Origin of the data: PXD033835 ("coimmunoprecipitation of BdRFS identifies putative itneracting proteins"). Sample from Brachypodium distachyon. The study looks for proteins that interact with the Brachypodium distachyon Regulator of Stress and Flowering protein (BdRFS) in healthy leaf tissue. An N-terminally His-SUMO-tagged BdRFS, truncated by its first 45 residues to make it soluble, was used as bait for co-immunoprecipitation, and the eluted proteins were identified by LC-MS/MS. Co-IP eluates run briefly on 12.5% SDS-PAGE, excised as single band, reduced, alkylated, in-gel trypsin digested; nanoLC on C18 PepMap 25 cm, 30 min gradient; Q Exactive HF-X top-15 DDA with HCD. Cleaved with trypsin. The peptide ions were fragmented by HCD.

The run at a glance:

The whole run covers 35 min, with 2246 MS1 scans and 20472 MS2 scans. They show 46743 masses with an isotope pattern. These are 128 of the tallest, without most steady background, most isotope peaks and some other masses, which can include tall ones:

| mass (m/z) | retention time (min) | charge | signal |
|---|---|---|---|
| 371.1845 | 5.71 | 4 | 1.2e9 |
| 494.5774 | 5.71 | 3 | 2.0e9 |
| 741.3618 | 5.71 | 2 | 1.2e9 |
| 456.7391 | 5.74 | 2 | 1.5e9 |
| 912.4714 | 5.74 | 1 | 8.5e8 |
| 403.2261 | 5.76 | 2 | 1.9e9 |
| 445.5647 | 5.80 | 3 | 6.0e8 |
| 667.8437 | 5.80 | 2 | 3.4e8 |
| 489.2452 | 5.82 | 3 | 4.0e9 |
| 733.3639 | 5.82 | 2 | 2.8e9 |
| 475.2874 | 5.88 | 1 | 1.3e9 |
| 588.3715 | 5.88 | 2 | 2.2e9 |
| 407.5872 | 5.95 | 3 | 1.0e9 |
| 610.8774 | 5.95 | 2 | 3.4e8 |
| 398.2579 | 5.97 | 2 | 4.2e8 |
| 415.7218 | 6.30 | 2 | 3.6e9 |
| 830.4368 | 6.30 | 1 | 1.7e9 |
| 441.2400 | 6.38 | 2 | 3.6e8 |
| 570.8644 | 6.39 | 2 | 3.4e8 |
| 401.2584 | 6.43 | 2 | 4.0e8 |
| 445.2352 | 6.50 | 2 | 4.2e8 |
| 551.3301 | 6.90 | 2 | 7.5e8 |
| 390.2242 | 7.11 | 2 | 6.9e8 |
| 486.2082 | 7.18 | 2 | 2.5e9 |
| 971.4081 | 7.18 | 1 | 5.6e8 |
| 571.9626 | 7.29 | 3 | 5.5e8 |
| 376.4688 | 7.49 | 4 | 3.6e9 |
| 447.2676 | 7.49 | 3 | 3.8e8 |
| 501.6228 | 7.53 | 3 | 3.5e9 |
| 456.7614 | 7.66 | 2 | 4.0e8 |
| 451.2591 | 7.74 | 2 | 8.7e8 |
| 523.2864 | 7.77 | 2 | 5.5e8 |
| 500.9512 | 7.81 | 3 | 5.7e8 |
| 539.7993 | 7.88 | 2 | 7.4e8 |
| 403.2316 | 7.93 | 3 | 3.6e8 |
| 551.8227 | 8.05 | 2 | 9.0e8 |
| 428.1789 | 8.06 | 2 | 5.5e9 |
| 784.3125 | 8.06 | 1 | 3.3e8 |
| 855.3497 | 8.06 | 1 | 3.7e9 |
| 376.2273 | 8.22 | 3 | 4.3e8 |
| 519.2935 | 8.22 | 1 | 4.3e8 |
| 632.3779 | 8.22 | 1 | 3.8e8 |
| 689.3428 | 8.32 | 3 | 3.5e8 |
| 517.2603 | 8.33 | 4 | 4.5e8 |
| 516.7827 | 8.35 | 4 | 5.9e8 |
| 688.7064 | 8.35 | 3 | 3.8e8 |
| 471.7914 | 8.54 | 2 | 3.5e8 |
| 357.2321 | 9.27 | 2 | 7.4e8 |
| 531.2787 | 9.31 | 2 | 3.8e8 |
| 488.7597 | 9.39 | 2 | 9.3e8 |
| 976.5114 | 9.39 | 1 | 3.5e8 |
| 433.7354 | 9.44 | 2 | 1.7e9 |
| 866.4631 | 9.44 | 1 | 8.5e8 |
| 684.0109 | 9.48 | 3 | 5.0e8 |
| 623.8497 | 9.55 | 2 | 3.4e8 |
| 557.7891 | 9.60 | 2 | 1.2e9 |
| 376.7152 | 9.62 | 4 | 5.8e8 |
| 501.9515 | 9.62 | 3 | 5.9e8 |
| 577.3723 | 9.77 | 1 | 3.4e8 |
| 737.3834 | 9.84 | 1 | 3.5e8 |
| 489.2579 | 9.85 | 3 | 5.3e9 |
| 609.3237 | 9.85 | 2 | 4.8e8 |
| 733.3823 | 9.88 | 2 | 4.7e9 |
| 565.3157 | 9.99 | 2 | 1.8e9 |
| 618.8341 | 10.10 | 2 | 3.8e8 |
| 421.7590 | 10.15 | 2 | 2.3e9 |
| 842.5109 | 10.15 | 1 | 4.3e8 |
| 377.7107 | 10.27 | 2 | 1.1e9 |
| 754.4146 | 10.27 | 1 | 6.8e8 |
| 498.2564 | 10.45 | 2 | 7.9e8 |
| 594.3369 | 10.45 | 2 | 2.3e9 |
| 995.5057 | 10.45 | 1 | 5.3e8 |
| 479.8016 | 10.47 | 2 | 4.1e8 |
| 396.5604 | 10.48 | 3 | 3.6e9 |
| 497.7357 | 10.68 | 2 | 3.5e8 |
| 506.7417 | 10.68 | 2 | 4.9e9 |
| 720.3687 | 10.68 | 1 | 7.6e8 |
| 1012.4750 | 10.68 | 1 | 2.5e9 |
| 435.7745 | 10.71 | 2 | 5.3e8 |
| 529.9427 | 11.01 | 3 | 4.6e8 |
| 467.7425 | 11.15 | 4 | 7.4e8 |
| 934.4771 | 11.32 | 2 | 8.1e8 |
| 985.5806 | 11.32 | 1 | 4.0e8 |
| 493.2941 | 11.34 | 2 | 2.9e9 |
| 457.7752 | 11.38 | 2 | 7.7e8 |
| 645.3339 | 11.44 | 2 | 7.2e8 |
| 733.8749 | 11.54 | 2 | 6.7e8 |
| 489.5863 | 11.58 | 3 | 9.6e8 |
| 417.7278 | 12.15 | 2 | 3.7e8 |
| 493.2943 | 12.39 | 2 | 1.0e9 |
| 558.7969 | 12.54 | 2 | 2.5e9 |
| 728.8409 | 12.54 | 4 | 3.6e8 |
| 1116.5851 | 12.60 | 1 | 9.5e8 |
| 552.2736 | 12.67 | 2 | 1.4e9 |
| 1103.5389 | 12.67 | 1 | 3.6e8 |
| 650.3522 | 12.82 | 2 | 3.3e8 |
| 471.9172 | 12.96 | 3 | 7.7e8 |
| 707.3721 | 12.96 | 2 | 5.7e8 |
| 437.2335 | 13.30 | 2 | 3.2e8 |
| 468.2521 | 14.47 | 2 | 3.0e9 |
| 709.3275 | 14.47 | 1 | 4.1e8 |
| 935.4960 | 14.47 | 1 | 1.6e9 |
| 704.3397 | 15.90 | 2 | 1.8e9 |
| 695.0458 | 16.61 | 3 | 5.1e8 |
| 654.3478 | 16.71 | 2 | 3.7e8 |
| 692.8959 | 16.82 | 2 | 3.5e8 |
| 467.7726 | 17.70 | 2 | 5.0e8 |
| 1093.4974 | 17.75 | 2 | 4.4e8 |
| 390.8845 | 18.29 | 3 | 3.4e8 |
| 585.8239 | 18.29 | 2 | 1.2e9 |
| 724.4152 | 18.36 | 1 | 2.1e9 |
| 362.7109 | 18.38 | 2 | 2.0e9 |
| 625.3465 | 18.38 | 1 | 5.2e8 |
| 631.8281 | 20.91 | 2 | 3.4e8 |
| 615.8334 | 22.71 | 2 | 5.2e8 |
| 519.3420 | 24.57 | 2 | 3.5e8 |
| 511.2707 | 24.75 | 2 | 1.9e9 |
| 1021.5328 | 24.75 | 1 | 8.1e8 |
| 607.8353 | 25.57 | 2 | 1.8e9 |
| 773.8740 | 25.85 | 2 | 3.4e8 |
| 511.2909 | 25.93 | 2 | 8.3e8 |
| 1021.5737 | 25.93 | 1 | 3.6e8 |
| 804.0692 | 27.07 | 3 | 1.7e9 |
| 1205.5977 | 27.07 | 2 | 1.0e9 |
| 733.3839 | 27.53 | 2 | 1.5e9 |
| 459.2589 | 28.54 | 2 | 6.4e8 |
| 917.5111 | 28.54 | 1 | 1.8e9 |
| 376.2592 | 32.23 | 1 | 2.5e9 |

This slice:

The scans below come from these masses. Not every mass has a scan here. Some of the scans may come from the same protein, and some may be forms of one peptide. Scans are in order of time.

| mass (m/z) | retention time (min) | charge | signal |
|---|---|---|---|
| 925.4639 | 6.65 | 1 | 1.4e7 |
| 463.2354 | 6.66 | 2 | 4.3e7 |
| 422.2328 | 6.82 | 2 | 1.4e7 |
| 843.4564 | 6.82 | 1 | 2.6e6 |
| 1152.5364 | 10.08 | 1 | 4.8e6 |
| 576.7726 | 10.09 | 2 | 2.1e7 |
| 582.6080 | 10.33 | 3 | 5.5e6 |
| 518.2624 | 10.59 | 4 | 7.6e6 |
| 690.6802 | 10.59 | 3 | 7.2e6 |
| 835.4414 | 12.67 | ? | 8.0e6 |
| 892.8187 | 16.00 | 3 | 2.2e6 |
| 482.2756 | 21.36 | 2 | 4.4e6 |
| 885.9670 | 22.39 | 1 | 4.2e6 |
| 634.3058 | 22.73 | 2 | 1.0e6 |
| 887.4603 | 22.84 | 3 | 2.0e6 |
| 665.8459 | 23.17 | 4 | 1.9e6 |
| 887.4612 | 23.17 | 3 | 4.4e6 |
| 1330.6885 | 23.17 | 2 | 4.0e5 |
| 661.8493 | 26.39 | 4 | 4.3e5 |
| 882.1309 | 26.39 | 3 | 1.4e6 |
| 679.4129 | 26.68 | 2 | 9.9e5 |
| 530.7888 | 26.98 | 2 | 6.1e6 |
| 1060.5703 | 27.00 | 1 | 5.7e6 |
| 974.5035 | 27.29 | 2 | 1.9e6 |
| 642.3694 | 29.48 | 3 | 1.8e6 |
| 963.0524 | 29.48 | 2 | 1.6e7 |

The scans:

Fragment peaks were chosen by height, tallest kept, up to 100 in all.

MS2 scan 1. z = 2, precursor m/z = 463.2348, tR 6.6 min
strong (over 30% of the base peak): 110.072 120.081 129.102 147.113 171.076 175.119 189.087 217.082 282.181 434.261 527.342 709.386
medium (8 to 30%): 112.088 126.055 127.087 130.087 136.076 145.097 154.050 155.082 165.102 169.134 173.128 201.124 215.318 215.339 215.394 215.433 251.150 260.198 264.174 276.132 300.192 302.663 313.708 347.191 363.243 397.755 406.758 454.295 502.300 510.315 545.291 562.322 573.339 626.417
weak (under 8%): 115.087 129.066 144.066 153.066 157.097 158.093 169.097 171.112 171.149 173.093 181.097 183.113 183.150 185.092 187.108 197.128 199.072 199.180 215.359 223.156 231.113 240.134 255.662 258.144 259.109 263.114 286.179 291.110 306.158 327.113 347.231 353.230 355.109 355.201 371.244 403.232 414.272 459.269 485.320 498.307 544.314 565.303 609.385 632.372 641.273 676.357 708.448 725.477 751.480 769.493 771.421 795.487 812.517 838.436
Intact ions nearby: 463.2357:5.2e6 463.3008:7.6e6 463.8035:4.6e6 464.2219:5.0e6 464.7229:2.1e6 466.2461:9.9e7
Assignment: SEFQSSIK (prob. 0.99)
Peak labels:
- 120.081: imm. F
- 129.102: y1-H2O
- 130.087: y1-NH3
- 147.113: y1
- 189.087: a2
- 199.072: b2-H2O
- 217.082: b2
- 260.198: y2
- 347.231: y3
- 355.201: y6 2+
- 434.261: y4
- 544.314: y5-H2O
- 545.291: y5-NH3
- 562.322: y5
- 709.386: y6
- 838.436: y7

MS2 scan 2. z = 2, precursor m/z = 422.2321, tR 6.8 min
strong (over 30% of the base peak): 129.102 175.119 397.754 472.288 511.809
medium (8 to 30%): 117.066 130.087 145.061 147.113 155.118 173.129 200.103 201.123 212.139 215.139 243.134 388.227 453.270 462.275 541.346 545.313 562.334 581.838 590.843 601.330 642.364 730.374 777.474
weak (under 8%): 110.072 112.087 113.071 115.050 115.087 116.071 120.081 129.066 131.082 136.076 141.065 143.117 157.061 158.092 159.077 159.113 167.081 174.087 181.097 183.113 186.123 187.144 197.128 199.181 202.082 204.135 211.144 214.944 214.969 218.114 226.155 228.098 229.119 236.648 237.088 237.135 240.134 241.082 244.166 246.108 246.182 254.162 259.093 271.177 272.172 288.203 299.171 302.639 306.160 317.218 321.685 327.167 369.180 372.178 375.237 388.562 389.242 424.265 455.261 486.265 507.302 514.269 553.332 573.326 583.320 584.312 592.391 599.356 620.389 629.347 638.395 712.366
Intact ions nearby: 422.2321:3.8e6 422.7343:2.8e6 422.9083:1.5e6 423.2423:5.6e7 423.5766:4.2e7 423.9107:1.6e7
Assignment: IEEPTVR (prob. 0.99)
Peak labels:
- 112.087: imm. R-NH3
- 158.092: y1-NH3
- 175.119: y1
- 215.139: a2
- 236.648: y4 2+
- 243.134: b2
- 372.178: b3
- 375.237: y3
- 455.261: y4-NH3
- 472.288: y4
- 583.320: y5-H2O
- 601.330: y5
- 712.366: y6-H2O
- 730.374: y6

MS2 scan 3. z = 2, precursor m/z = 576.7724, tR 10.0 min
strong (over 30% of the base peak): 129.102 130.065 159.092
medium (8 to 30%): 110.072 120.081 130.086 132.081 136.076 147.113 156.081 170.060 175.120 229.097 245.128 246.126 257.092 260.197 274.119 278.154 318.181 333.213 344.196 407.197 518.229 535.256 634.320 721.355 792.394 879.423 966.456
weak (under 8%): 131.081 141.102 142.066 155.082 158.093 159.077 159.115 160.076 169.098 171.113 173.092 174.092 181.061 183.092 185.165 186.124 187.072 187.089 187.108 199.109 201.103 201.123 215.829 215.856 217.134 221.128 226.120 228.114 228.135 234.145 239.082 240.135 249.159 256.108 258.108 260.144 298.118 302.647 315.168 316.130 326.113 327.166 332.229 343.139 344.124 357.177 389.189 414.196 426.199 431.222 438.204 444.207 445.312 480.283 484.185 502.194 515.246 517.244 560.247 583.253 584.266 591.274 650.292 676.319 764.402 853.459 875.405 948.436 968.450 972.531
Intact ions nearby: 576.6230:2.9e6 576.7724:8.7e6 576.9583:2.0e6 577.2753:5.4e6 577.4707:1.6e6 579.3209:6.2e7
Assignment: WSSASVQEMK (prob. 0.99)
Peak labels:
- 129.102: y1-H2O
- 130.086: y1-NH3
- 147.113: y1
- 159.092: imm. W
- 246.126: a2
- 256.108: b2-H2O
- 260.144: y2-H2O
- 274.119: b2
- 278.154: y2
- 315.168: int(SVQ)
- 343.139: b3-H2O
- 357.177: int(VQE)
- 389.189: y3-H2O
- 407.197: y3
- 444.207: int(SVQE)
- 517.244: y4-H2O
- 518.229: y4-NH3
- 535.256: y4
- 634.320: y5
- 721.355: y6
- 792.394: y7
- 879.423: y8
- 966.456: y9

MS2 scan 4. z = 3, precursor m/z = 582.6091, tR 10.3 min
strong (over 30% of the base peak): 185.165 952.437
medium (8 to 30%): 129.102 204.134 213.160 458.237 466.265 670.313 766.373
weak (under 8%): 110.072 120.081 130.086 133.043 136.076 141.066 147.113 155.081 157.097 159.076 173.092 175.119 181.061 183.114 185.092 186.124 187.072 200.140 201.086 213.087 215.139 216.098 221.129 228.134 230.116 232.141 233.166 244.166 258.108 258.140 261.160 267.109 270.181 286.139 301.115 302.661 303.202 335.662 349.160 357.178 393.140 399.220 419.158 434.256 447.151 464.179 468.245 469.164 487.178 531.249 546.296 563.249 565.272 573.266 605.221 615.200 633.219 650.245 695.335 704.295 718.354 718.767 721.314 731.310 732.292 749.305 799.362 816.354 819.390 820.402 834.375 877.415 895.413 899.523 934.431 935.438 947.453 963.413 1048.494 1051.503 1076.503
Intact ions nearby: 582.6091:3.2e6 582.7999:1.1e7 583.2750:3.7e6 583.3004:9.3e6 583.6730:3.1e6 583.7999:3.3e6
Assignment: IFGREDTQEPDPEGR (prob. 0.90)
Peak labels:
- 120.081: imm. F
- 175.119: y1
- 232.141: y2
- 233.166: a2
- 261.160: b2
- 335.662: y6 2+
- 458.237: y4
- 563.249: y10-H2O 2+
- 573.266: y5
- 670.313: y6
- 718.354: b6
- 799.362: y7
- 819.390: b7
- 947.453: b8
- 1076.503: b9
Likely co-fragmented peptide: LVGEANDYVGK/2 at m/z 582.80, with y1 147.113, y2 204.134, b2 213.160, b3 270.181, y3 303.202, y4 466.265, y6 695.335, y7 766.373, y8 895.413, y9 952.437, y10 1051.503

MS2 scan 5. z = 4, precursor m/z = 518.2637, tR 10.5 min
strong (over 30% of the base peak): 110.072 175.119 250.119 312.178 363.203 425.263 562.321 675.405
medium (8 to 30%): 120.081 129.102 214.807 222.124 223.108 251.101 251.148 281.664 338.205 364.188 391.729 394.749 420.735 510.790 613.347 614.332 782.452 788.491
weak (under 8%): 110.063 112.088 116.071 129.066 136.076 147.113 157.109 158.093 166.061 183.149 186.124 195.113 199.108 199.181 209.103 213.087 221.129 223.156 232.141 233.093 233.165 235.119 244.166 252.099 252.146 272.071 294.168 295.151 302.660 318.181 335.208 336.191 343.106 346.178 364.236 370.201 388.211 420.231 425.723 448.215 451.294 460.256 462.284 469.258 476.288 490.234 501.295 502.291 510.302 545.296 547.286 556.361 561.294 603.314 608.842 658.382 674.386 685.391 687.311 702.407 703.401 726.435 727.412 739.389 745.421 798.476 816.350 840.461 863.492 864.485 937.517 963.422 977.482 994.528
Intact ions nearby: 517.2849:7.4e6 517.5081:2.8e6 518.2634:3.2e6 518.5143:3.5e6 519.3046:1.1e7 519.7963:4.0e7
Compared with scan 4, the neutral mass is about 324.22 Da heavier. Moved by the same mass: scan 4's y2 to 556.361 (y5 here), y4 to 782.452 (y7 here), y6 to 994.528 (y9 here).
Assignment: IFGREDTQEPDPEGRVPK (prob. 0.90)
Peak labels:
- 112.088: imm. R-NH3
- 120.081: imm. F
- 129.102: y1-H2O
- 147.113: y1
- 186.124: y5 3+
- 233.165: a2
- 244.166: y2
- 318.181: b3
- 391.729: y7 2+
- 556.361: y5
- 685.391: y6
- 782.452: y7
- 994.528: y9

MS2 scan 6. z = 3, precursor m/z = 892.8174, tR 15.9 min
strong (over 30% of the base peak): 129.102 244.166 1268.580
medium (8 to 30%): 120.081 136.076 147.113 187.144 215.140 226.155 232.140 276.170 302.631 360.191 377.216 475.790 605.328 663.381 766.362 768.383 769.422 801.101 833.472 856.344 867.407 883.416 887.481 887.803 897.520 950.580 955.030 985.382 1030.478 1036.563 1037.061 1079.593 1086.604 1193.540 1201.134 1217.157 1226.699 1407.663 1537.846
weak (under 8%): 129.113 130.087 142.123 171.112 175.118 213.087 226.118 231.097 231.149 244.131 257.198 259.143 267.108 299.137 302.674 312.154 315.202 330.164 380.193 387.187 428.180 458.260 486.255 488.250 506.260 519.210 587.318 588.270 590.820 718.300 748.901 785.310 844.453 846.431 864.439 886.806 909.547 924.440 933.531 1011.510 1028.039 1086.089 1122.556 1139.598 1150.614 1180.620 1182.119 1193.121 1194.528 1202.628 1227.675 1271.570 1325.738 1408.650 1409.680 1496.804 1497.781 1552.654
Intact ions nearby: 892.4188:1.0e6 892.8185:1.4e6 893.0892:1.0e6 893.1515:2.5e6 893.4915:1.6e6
Assignment: LLQPHTAFNLISIHKRSWSSANR (prob. 0.35) / something unlisted (prob. 0.65)
Peak labels:
- 120.081: imm. F
- 129.113: imm. R
- 175.118: y1
- 886.806: precursor-H2O 3+
- 1150.614: b20-NH3 2+

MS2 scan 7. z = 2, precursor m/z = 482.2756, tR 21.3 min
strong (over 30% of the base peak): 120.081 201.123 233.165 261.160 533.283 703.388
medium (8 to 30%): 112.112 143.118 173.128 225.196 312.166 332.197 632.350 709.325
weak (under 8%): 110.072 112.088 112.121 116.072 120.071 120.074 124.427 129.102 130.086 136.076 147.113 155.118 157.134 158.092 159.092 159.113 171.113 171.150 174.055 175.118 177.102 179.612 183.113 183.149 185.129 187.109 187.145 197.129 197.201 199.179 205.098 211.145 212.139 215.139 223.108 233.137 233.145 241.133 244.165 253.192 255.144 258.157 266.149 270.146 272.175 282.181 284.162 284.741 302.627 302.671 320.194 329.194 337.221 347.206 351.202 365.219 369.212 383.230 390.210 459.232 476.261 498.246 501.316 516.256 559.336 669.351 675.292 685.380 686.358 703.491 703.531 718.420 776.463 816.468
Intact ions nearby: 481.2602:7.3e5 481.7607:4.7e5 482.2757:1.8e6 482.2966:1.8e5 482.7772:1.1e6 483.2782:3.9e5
Assignment: FIAVGFGPR (prob. 0.99)
Peak labels:
- 112.088: imm. R-NH3
- 120.081: imm. F
- 143.118: int(AV-CO)
- 157.134: int(IA-CO)
- 158.092: y1-NH3
- 171.113: int(AV)
- 175.118: y1
- 177.102: int(GF-CO)
- 185.129: int(IA)
- 205.098: int(GF)
- 233.165: a2
- 255.144: y2-NH3
- 261.160: b2
- 272.175: y2
- 312.166: y3-NH3
- 329.194: y3
- 332.197: b3
- 459.232: y4-NH3
- 476.261: y4
- 516.256: y5-NH3
- 533.283: y5
- 632.350: y6
- 686.358: y7-NH3
- 703.388: y7
- 816.468: y8

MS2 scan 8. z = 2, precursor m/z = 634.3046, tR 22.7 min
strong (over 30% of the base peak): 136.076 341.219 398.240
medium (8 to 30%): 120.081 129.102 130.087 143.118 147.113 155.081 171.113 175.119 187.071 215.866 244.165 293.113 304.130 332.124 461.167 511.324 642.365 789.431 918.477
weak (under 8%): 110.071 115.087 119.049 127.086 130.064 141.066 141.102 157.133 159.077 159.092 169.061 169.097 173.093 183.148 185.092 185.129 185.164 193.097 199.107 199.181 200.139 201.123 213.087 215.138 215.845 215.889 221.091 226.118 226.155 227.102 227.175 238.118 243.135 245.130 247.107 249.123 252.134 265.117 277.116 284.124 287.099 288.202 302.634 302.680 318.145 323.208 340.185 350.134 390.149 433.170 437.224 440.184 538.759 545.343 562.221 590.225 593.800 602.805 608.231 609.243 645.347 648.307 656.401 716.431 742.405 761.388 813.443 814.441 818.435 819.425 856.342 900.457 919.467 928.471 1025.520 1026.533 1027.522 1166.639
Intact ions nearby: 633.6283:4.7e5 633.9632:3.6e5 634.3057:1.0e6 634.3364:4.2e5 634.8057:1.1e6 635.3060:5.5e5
Assignment: EGYEFMIGPPK (prob. 0.99)
Peak labels:
- 120.081: imm. F
- 127.086: int(GP-CO)
- 129.102: y1-H2O
- 130.087: y1-NH3
- 136.076: imm. Y
- 143.118: int(IG-CO)
- 147.113: y1
- 155.081: int(GP)
- 159.077: a2
- 169.061: b2-H2O
- 171.113: int(IG)
- 187.071: b2
- 193.097: int(GY-CO)
- 221.091: int(GY)
- 226.155: y2-H2O
- 244.165: y2
- 245.130: int(MI)
- 249.123: int(EF-CO)
- 252.134: int(GPP)
- 265.117: int(YE-CO)
- 277.116: int(EF)
- 293.113: int(YE)
- 323.208: y3-H2O
- 332.124: b3-H2O
- 341.219: y3
- 350.134: b3
- 398.240: y4
- 440.184: int(YEF)
- 461.167: b4-H2O
- 511.324: y5
- 608.231: b5-H2O
- 642.365: y6
- 789.431: y7
- 900.457: y8-H2O
- 918.477: y8

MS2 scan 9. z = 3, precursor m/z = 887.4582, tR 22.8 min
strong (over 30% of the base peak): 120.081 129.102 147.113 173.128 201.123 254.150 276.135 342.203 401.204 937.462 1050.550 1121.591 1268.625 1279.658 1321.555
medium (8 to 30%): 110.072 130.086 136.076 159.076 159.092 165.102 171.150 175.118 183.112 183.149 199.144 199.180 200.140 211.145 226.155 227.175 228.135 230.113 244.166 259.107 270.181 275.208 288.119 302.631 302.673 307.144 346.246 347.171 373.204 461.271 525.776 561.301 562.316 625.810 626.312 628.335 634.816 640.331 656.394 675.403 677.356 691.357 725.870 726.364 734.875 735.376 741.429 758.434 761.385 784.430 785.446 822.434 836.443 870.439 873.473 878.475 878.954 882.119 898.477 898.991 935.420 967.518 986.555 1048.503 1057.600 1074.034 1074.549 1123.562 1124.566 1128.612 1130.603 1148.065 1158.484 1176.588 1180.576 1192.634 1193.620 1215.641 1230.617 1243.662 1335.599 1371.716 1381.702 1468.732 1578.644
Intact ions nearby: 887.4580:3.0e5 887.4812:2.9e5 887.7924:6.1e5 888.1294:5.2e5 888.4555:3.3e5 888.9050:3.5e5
Assignment: LSAEINRPENSGLSAALDM(+15.99)LTDAKK (prob. 0.99)
Peak labels:
- 129.102: y1-H2O
- 130.086: y1-NH3
- 147.113: y1
- 159.076: int(SA)
- 173.128: a2
- 183.112: b2-H2O
- 200.140: int(AK)
- 201.123: b2
- 228.135: int(IN)
- 230.113: int(SAA)
- 244.166: a3
- 254.150: b3-H2O
- 275.208: y2
- 288.119: int(SAE)
- 346.246: y3
- 401.204: b4
- 461.271: y4
- 525.776: y9 2+
- 561.301: y10 2+
- 562.316: y5
- 625.810: b12-H2O 2+
- 626.312: b12-NH3 2+
- 628.335: b6
- 634.816: b12 2+
- 640.331: y12 2+
- 675.403: y6
- 691.357: b13 2+
- 725.870: b14-H2O 2+
- 726.364: b14-NH3 2+
- 734.875: b14 2+
- 735.376: b14 2+ iso1
- 761.385: b15-H2O 2+
- 784.430: b7
- 822.434: y7
- 873.473: y8-CH4SO
- 937.462: y8
- 986.555: y9-CH4SO
- 1050.550: y9
- 1074.034: y20 2+
- 1121.591: y10
- 1124.566: b10
- 1130.603: y21 2+
- 1192.634: y11
- 1230.617: y23 2+
- 1268.625: b12
- 1279.658: y12
- 1381.702: b13
- 1468.732: b14

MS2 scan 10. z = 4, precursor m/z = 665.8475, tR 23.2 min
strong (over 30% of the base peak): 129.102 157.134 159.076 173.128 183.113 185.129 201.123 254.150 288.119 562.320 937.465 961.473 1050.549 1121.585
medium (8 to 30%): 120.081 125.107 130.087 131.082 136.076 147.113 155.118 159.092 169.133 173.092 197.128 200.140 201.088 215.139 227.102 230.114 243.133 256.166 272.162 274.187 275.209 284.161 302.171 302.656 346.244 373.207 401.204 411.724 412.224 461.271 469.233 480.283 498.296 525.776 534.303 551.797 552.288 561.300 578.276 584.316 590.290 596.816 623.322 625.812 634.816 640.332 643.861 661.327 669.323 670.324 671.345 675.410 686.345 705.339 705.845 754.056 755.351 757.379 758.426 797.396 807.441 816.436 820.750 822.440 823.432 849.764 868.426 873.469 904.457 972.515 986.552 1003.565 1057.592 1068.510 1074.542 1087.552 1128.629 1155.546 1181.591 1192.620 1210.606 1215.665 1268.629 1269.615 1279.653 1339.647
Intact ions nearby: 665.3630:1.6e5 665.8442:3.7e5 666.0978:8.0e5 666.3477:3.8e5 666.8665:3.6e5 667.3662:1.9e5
The same neutral mass as scan 9, at another charge and at about the same time. Recurring here: that scan's y8, y9, y9 2+, y10, y10 2+, y11, y12 and y12 2+.
Assignment: LSAEINRPENSGLSAALDM(+15.99)LTDAKK (prob. 0.99)
Peak labels:
- 129.102: y1-H2O
- 130.087: y1-NH3
- 131.082: int(SA-CO)
- 147.113: y1
- 157.134: int(AL-CO)
- 159.076: int(SA)
- 173.092: int(AE-CO)
- 173.128: a2
- 183.113: b2-H2O
- 185.129: int(AL)
- 197.128: int(LT-H2O)
- 200.140: int(AK)
- 201.088: int(AE)
- 201.123: b2
- 215.139: int(LT)
- 227.102: int(PE)
- 230.114: int(SAA)
- 243.133: int(EI)
- 254.150: b3-H2O
- 256.166: int(AAL)
- 272.162: b3
- 275.209: y2
- 288.119: int(SAE)
- 346.244: y3
- 373.207: a4
- 401.204: b4
- 411.724: y7 2+
- 461.271: y4
- 469.233: y8 2+
- 525.776: y9 2+
- 552.288: y10-H2O 2+
- 561.300: y10 2+
- 562.320: y5
- 596.816: y11 2+
- 625.812: b12-H2O 2+
- 634.816: b12 2+
- 640.332: y12 2+
- 675.410: y6
- 754.056: y21 3+
- 797.396: b16-NH3 2+
- 820.750: y23 3+
- 822.440: y7
- 849.764: y24 3+
- 873.469: y8-CH4SO
- 937.465: y8
- 986.552: y9-CH4SO
- 1050.549: y9
- 1057.592: y10-CH4SO
- 1121.585: y10
- 1128.629: y11-CH4SO
- 1192.620: y11
- 1215.665: y12-CH4SO
- 1268.629: b12
- 1279.653: y12

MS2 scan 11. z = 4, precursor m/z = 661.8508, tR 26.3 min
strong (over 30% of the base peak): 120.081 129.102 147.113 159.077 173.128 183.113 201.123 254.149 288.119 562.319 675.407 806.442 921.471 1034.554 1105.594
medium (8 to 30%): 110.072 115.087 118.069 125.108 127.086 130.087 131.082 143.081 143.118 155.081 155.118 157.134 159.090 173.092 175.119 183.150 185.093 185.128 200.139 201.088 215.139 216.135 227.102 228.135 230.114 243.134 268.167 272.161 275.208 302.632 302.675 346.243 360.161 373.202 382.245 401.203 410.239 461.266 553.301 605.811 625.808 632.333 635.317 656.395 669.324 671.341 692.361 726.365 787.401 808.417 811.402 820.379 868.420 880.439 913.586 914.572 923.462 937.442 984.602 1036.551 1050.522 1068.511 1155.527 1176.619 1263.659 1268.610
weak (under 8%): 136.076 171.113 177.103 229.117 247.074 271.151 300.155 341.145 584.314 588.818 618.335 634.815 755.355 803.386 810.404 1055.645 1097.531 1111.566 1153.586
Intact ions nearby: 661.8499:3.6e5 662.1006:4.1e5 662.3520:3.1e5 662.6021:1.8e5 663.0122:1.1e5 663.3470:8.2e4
Compared with scan 9, the neutral mass is about 15.98 Da lighter. Recurring here: that scan's b4, b12 2+, y1, y2, y3, y4, y5 and y6. Moved by the same mass, divided by the ion's charge: that scan's y7 to 806.442, y8 to 921.471, y9 to 1034.554, y10 to 1105.594, y10 2+ to 553.301.
Assignment: LSAEINRPENSGLSAALDMLTDAKK (prob. 0.99)
Peak labels:
- 115.087: int(AA-CO)
- 129.102: y1-H2O
- 130.087: y1-NH3
- 131.082: int(SA-CO)
- 143.081: int(AA)
- 143.118: int(GL-CO)
- 147.113: y1
- 157.134: int(AL-CO)
- 159.077: int(SA)
- 171.113: int(GL)
- 173.092: int(AE-CO)
- 173.128: a2
- 183.113: b2-H2O
- 185.128: int(AL)
- 200.139: int(AK)
- 201.088: int(AE)
- 201.123: b2
- 215.139: int(LT)
- 227.102: int(PE)
- 228.135: int(IN)
- 229.117: int(LD)
- 230.114: int(SAA)
- 243.134: int(EI)
- 247.074: int(DM)
- 254.149: b3-H2O
- 271.151: int(NR)
- 272.161: b3
- 275.208: y2
- 288.119: int(SAE)
- 300.155: int(ALD)
- 341.145: int(PEN)
- 346.243: y3
- 360.161: int(LDM)
- 401.203: b4
- 461.266: y4
- 553.301: y10 2+
- 562.319: y5
- 588.818: y11 2+
- 625.808: b12-H2O 2+
- 632.333: y12 2+
- 634.815: b12 2+
- 635.317: b12 2+ iso1
- 675.407: y6
- 726.365: b14-NH3 2+
- 806.442: y7
- 921.471: y8
- 1034.554: y9
- 1105.594: y10
- 1176.619: y11
- 1263.659: y12

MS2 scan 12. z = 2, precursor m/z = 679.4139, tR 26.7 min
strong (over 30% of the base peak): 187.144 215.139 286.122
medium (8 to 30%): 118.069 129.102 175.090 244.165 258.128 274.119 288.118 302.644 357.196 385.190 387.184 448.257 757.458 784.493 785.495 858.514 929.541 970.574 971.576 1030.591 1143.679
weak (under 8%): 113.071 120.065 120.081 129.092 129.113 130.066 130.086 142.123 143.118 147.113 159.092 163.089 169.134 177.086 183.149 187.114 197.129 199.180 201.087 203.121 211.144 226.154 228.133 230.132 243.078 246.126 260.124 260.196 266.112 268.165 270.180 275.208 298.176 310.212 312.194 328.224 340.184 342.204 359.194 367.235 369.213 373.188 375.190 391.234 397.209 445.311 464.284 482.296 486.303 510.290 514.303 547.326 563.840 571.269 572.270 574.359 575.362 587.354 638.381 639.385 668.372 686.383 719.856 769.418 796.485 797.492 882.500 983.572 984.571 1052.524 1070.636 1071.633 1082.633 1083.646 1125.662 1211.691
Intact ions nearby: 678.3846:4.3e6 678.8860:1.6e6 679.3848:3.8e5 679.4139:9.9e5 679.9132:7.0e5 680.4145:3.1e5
Assignment: TILTATPIVGFPK (prob. 0.99)
Peak labels:
- 120.081: imm. F
- 129.102: y1-H2O
- 130.086: y1-NH3
- 147.113: y1
- 187.144: a2
- 197.129: b2-H2O
- 215.139: b2
- 226.154: y2-H2O
- 244.165: y2
- 270.180: int(IVG)
- 310.212: b3-H2O
- 312.194: int(TPI)
- 328.224: b3
- 367.235: int(PIVG)
- 391.234: y3
- 448.257: y4
- 482.296: b5-H2O
- 514.303: int(PIVGF)
- 547.326: y5
- 757.458: y7
- 858.514: y8
- 929.541: y9
- 1030.591: y10
- 1125.662: y11-H2O
- 1143.679: y11
- 1211.691: b12

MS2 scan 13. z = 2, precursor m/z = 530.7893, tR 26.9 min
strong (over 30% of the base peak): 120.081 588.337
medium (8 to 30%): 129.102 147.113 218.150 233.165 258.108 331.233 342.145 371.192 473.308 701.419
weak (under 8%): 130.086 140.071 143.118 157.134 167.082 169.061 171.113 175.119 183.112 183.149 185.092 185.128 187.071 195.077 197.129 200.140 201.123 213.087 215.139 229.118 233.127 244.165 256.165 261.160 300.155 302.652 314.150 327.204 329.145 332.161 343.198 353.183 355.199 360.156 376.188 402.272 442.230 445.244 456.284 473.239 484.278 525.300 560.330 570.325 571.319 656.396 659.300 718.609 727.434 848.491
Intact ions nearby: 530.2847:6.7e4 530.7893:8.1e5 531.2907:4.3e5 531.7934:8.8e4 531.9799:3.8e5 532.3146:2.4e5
Assignment: (-17.03)-QTFLDAAIAK (prob. 0.99)
Peak labels:
- 120.081: imm. F
- 129.102: y1-H2O
- 130.086: y1-NH3
- 147.113: y1
- 157.134: int(AI-CO)
- 185.092: a2
- 185.128: int(AI)
- 187.071: int(DA)
- 195.077: b2-H2O
- 200.140: y2-H2O
- 201.123: y2-NH3
- 213.087: b2
- 218.150: y2
- 229.118: int(LD)
- 233.165: int(FL-CO)
- 256.165: int(AAI)
- 258.108: int(DAA)
- 261.160: int(FL)
- 300.155: int(LDA)
- 327.204: int(AAIA)
- 331.233: y3
- 332.161: a3
- 342.145: b3-H2O
- 360.156: b3
- 371.192: int(LDAA)
- 376.188: int(FLD)
- 402.272: y4
- 445.244: a4
- 456.284: y5-NH3
- 473.239: b4
- 473.308: y5
- 570.325: y6-H2O
- 588.337: y6
- 659.300: b6
- 701.419: y7
- 848.491: y8

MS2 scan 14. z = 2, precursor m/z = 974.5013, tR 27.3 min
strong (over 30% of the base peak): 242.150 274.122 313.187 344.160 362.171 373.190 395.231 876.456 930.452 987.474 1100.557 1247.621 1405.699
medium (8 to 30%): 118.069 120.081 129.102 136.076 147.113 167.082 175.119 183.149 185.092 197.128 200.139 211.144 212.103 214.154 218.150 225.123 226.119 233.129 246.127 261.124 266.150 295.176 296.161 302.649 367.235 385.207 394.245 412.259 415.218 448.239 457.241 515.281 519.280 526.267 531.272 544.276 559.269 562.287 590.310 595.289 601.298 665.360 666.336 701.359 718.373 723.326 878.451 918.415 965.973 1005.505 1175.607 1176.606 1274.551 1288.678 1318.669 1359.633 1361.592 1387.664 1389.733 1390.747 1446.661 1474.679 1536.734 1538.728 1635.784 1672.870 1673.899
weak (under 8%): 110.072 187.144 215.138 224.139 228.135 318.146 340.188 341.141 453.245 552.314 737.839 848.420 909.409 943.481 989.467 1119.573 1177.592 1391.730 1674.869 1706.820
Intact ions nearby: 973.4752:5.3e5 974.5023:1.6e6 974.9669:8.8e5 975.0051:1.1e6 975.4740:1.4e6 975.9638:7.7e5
Assignment: QLAVMSAFLGPDQAATEAK (prob. 0.99)
Peak labels:
- 120.081: imm. F
- 129.102: y1-H2O
- 147.113: y1
- 200.139: y2-H2O
- 214.154: a2
- 218.150: y2
- 224.139: b2-H2O
- 225.123: b2-NH3
- 242.150: b2
- 295.176: b3-H2O
- 296.161: b3-NH3
- 313.187: b3
- 318.146: int(VMS)
- 394.245: b4-H2O
- 395.231: b4-NH3
- 412.259: b4
- 448.239: y4
- 519.280: y5
- 526.267: b5-NH3
- 590.310: y6
- 701.359: b7
- 718.373: y7
- 848.420: b8
- 930.452: y9
- 965.973: precursor-NH3 2+
- 987.474: y10
- 1100.557: y11
- 1247.621: y12
- 1318.669: y13
- 1387.664: y14-H2O
- 1405.699: y14
- 1536.734: y15
- 1635.784: y16
- 1706.820: y17

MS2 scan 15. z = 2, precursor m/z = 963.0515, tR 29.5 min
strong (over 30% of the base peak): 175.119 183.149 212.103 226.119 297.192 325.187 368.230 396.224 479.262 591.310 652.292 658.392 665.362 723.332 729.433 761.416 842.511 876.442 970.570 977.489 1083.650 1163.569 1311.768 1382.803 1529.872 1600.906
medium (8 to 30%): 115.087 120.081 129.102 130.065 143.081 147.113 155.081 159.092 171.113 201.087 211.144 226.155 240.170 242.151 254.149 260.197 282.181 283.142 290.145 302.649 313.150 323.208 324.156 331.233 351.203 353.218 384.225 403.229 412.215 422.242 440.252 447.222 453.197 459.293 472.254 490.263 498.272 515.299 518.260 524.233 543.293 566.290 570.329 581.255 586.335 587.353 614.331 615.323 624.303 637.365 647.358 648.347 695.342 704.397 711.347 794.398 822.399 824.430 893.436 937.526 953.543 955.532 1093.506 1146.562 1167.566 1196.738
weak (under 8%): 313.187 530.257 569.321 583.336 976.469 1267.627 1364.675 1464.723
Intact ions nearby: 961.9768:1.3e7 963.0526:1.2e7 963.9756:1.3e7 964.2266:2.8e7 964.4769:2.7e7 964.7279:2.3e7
Assignment: GGPIAFADLIQIAAQQALK (prob. 0.99)
Peak labels:
- 120.081: imm. F
- 129.102: y1-H2O
- 147.113: y1
- 212.103: b3
- 260.197: y2
- 282.181: int(PIA)
- 297.192: a4
- 313.187: int(QIA)
- 325.187: b4
- 331.233: y3
- 368.230: a5
- 384.225: int(QIAA)
- 396.224: b5
- 447.222: int(FADL)
- 459.293: y4
- 515.299: a6
- 543.293: b6
- 570.329: y5-NH3
- 586.335: a7
- 587.353: y5
- 614.331: b7
- 658.392: y6
- 711.347: b8-H2O
- 729.433: y7
- 824.430: b9-H2O
- 842.511: y8
- 953.543: y9-NH3
- 955.532: b10
- 970.570: y9
- 1083.650: y10
- 1196.738: y11
- 1311.768: y12
- 1382.803: y13
- 1529.872: y14
- 1600.906: y15

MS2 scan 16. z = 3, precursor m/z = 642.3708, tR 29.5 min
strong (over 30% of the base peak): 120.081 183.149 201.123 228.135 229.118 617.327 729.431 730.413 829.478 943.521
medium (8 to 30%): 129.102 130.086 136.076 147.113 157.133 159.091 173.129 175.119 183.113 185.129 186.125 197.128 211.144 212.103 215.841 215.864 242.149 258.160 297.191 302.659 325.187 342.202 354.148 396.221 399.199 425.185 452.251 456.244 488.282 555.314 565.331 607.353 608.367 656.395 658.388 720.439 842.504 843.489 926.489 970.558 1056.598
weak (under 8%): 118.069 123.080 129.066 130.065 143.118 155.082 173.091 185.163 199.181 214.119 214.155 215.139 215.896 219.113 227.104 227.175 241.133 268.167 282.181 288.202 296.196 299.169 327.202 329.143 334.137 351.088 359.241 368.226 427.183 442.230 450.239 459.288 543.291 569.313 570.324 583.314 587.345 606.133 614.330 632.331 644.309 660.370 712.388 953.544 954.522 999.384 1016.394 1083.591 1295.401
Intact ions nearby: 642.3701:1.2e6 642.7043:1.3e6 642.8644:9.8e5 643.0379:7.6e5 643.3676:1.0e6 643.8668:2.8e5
Same neutral mass as scan 15, in a different charge state and at about the same time. Recurring here: scan 15's b7, y1, y4, y5, y6, y7, y8 and y9.
Assignment: GGPIAFADLIQIAAQQALK (prob. 0.99)
Peak labels:
- 120.081: imm. F
- 129.102: y1-H2O
- 130.086: y1-NH3
- 147.113: y1
- 212.103: b3
- 297.191: a4
- 325.187: b4
- 368.226: a5
- 396.221: b5
- 459.288: y4
- 543.291: b6
- 570.324: y5-NH3
- 587.345: y5
- 614.330: b7
- 656.395: y12 2+
- 658.388: y6
- 712.388: y7-NH3
- 729.431: y7
- 842.504: y8
- 953.544: y9-NH3
- 970.558: y9
- 1083.591: b11

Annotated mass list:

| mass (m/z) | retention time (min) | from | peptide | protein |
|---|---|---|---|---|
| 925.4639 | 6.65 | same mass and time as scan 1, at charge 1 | SEFQSSIK | Thylakoid lumenal 29 kDa protein, chloroplastic (I1J1F2) |
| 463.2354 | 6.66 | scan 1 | SEFQSSIK | Thylakoid lumenal 29 kDa protein, chloroplastic (I1J1F2) |
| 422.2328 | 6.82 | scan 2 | IEEPTVR | Tr-type G domain-containing protein (A0A2K2CWE5) |
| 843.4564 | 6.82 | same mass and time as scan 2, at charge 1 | IEEPTVR | Tr-type G domain-containing protein (A0A2K2CWE5) |
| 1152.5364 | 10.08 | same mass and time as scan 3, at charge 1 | WSSASVQEMK | Thylakoid lumenal 29 kDa protein, chloroplastic (I1J1F2) |
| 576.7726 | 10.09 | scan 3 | WSSASVQEMK | Thylakoid lumenal 29 kDa protein, chloroplastic (I1J1F2) |
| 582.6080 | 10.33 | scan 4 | IFGREDTQEPDPEGR | Thylakoid lumenal 29 kDa protein, chloroplastic (I1J1F2) |
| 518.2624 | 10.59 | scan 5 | IFGREDTQEPDPEGRVPK | Thylakoid lumenal 29 kDa protein, chloroplastic (I1J1F2) |
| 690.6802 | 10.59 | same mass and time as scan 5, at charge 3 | IFGREDTQEPDPEGRVPK | Thylakoid lumenal 29 kDa protein, chloroplastic (I1J1F2) |
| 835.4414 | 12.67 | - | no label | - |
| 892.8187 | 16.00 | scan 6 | LLQPHTAFNLISIHKRSWSSANR (only a guess) | - |
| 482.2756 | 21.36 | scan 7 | FIAVGFGPR | Thylakoid lumenal 29 kDa protein, chloroplastic (I1J1F2) |
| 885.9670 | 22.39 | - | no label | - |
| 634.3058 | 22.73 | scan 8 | EGYEFMIGPPK | Tr-type G domain-containing protein (A0A2K2CWE5) |
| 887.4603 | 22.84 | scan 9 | LSAEINRPENSGLSAALDM(+15.99)LTDAKK | Thylakoid lumenal 29 kDa protein, chloroplastic (I1J1F2) |
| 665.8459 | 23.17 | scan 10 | LSAEINRPENSGLSAALDM(+15.99)LTDAKK | Thylakoid lumenal 29 kDa protein, chloroplastic (I1J1F2) |
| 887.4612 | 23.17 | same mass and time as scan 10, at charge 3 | LSAEINRPENSGLSAALDM(+15.99)LTDAKK | Thylakoid lumenal 29 kDa protein, chloroplastic (I1J1F2) |
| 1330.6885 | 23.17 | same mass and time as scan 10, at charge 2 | LSAEINRPENSGLSAALDM(+15.99)LTDAKK | Thylakoid lumenal 29 kDa protein, chloroplastic (I1J1F2) |
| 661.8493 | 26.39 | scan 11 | LSAEINRPENSGLSAALDMLTDAKK | Thylakoid lumenal 29 kDa protein, chloroplastic (I1J1F2) |
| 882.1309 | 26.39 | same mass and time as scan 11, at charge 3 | LSAEINRPENSGLSAALDMLTDAKK | Thylakoid lumenal 29 kDa protein, chloroplastic (I1J1F2) |
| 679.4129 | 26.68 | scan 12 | TILTATPIVGFPK | CBM20 domain-containing protein (I1HLG1) |
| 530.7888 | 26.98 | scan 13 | (-17.03)-QTFLDAAIAK | Thylakoid lumenal 29 kDa protein, chloroplastic (I1J1F2) |
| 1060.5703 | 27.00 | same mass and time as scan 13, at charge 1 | (-17.03)-QTFLDAAIAK | Thylakoid lumenal 29 kDa protein, chloroplastic (I1J1F2) |
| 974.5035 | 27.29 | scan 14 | QLAVMSAFLGPDQAATEAK | Thylakoid lumenal 29 kDa protein, chloroplastic (I1J1F2) |
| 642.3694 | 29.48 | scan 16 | GGPIAFADLIQIAAQQALK | Thylakoid lumenal 29 kDa protein, chloroplastic (I1J1F2) |
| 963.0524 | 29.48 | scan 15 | GGPIAFADLIQIAAQQALK | Thylakoid lumenal 29 kDa protein, chloroplastic (I1J1F2) |

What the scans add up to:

- Scans 1, 3, 4, 5, 7, 9, 10, 11, 13, 14, 15 and 16: 9 peptides of Thylakoid lumenal 29 kDa protein, chloroplastic (LOC100831503, I1J1F2). These scans cover residues 109-116, 159-183, 191-219, 246-273 and 276-303 of its 366 residues.
- Scans 2 and 8: 2 peptides of Tr-type G domain-containing protein (BRADI_3g10530v3, A0A2K2CWE5). These scans cover residues 418-424 and 492-502 of its 714 residues.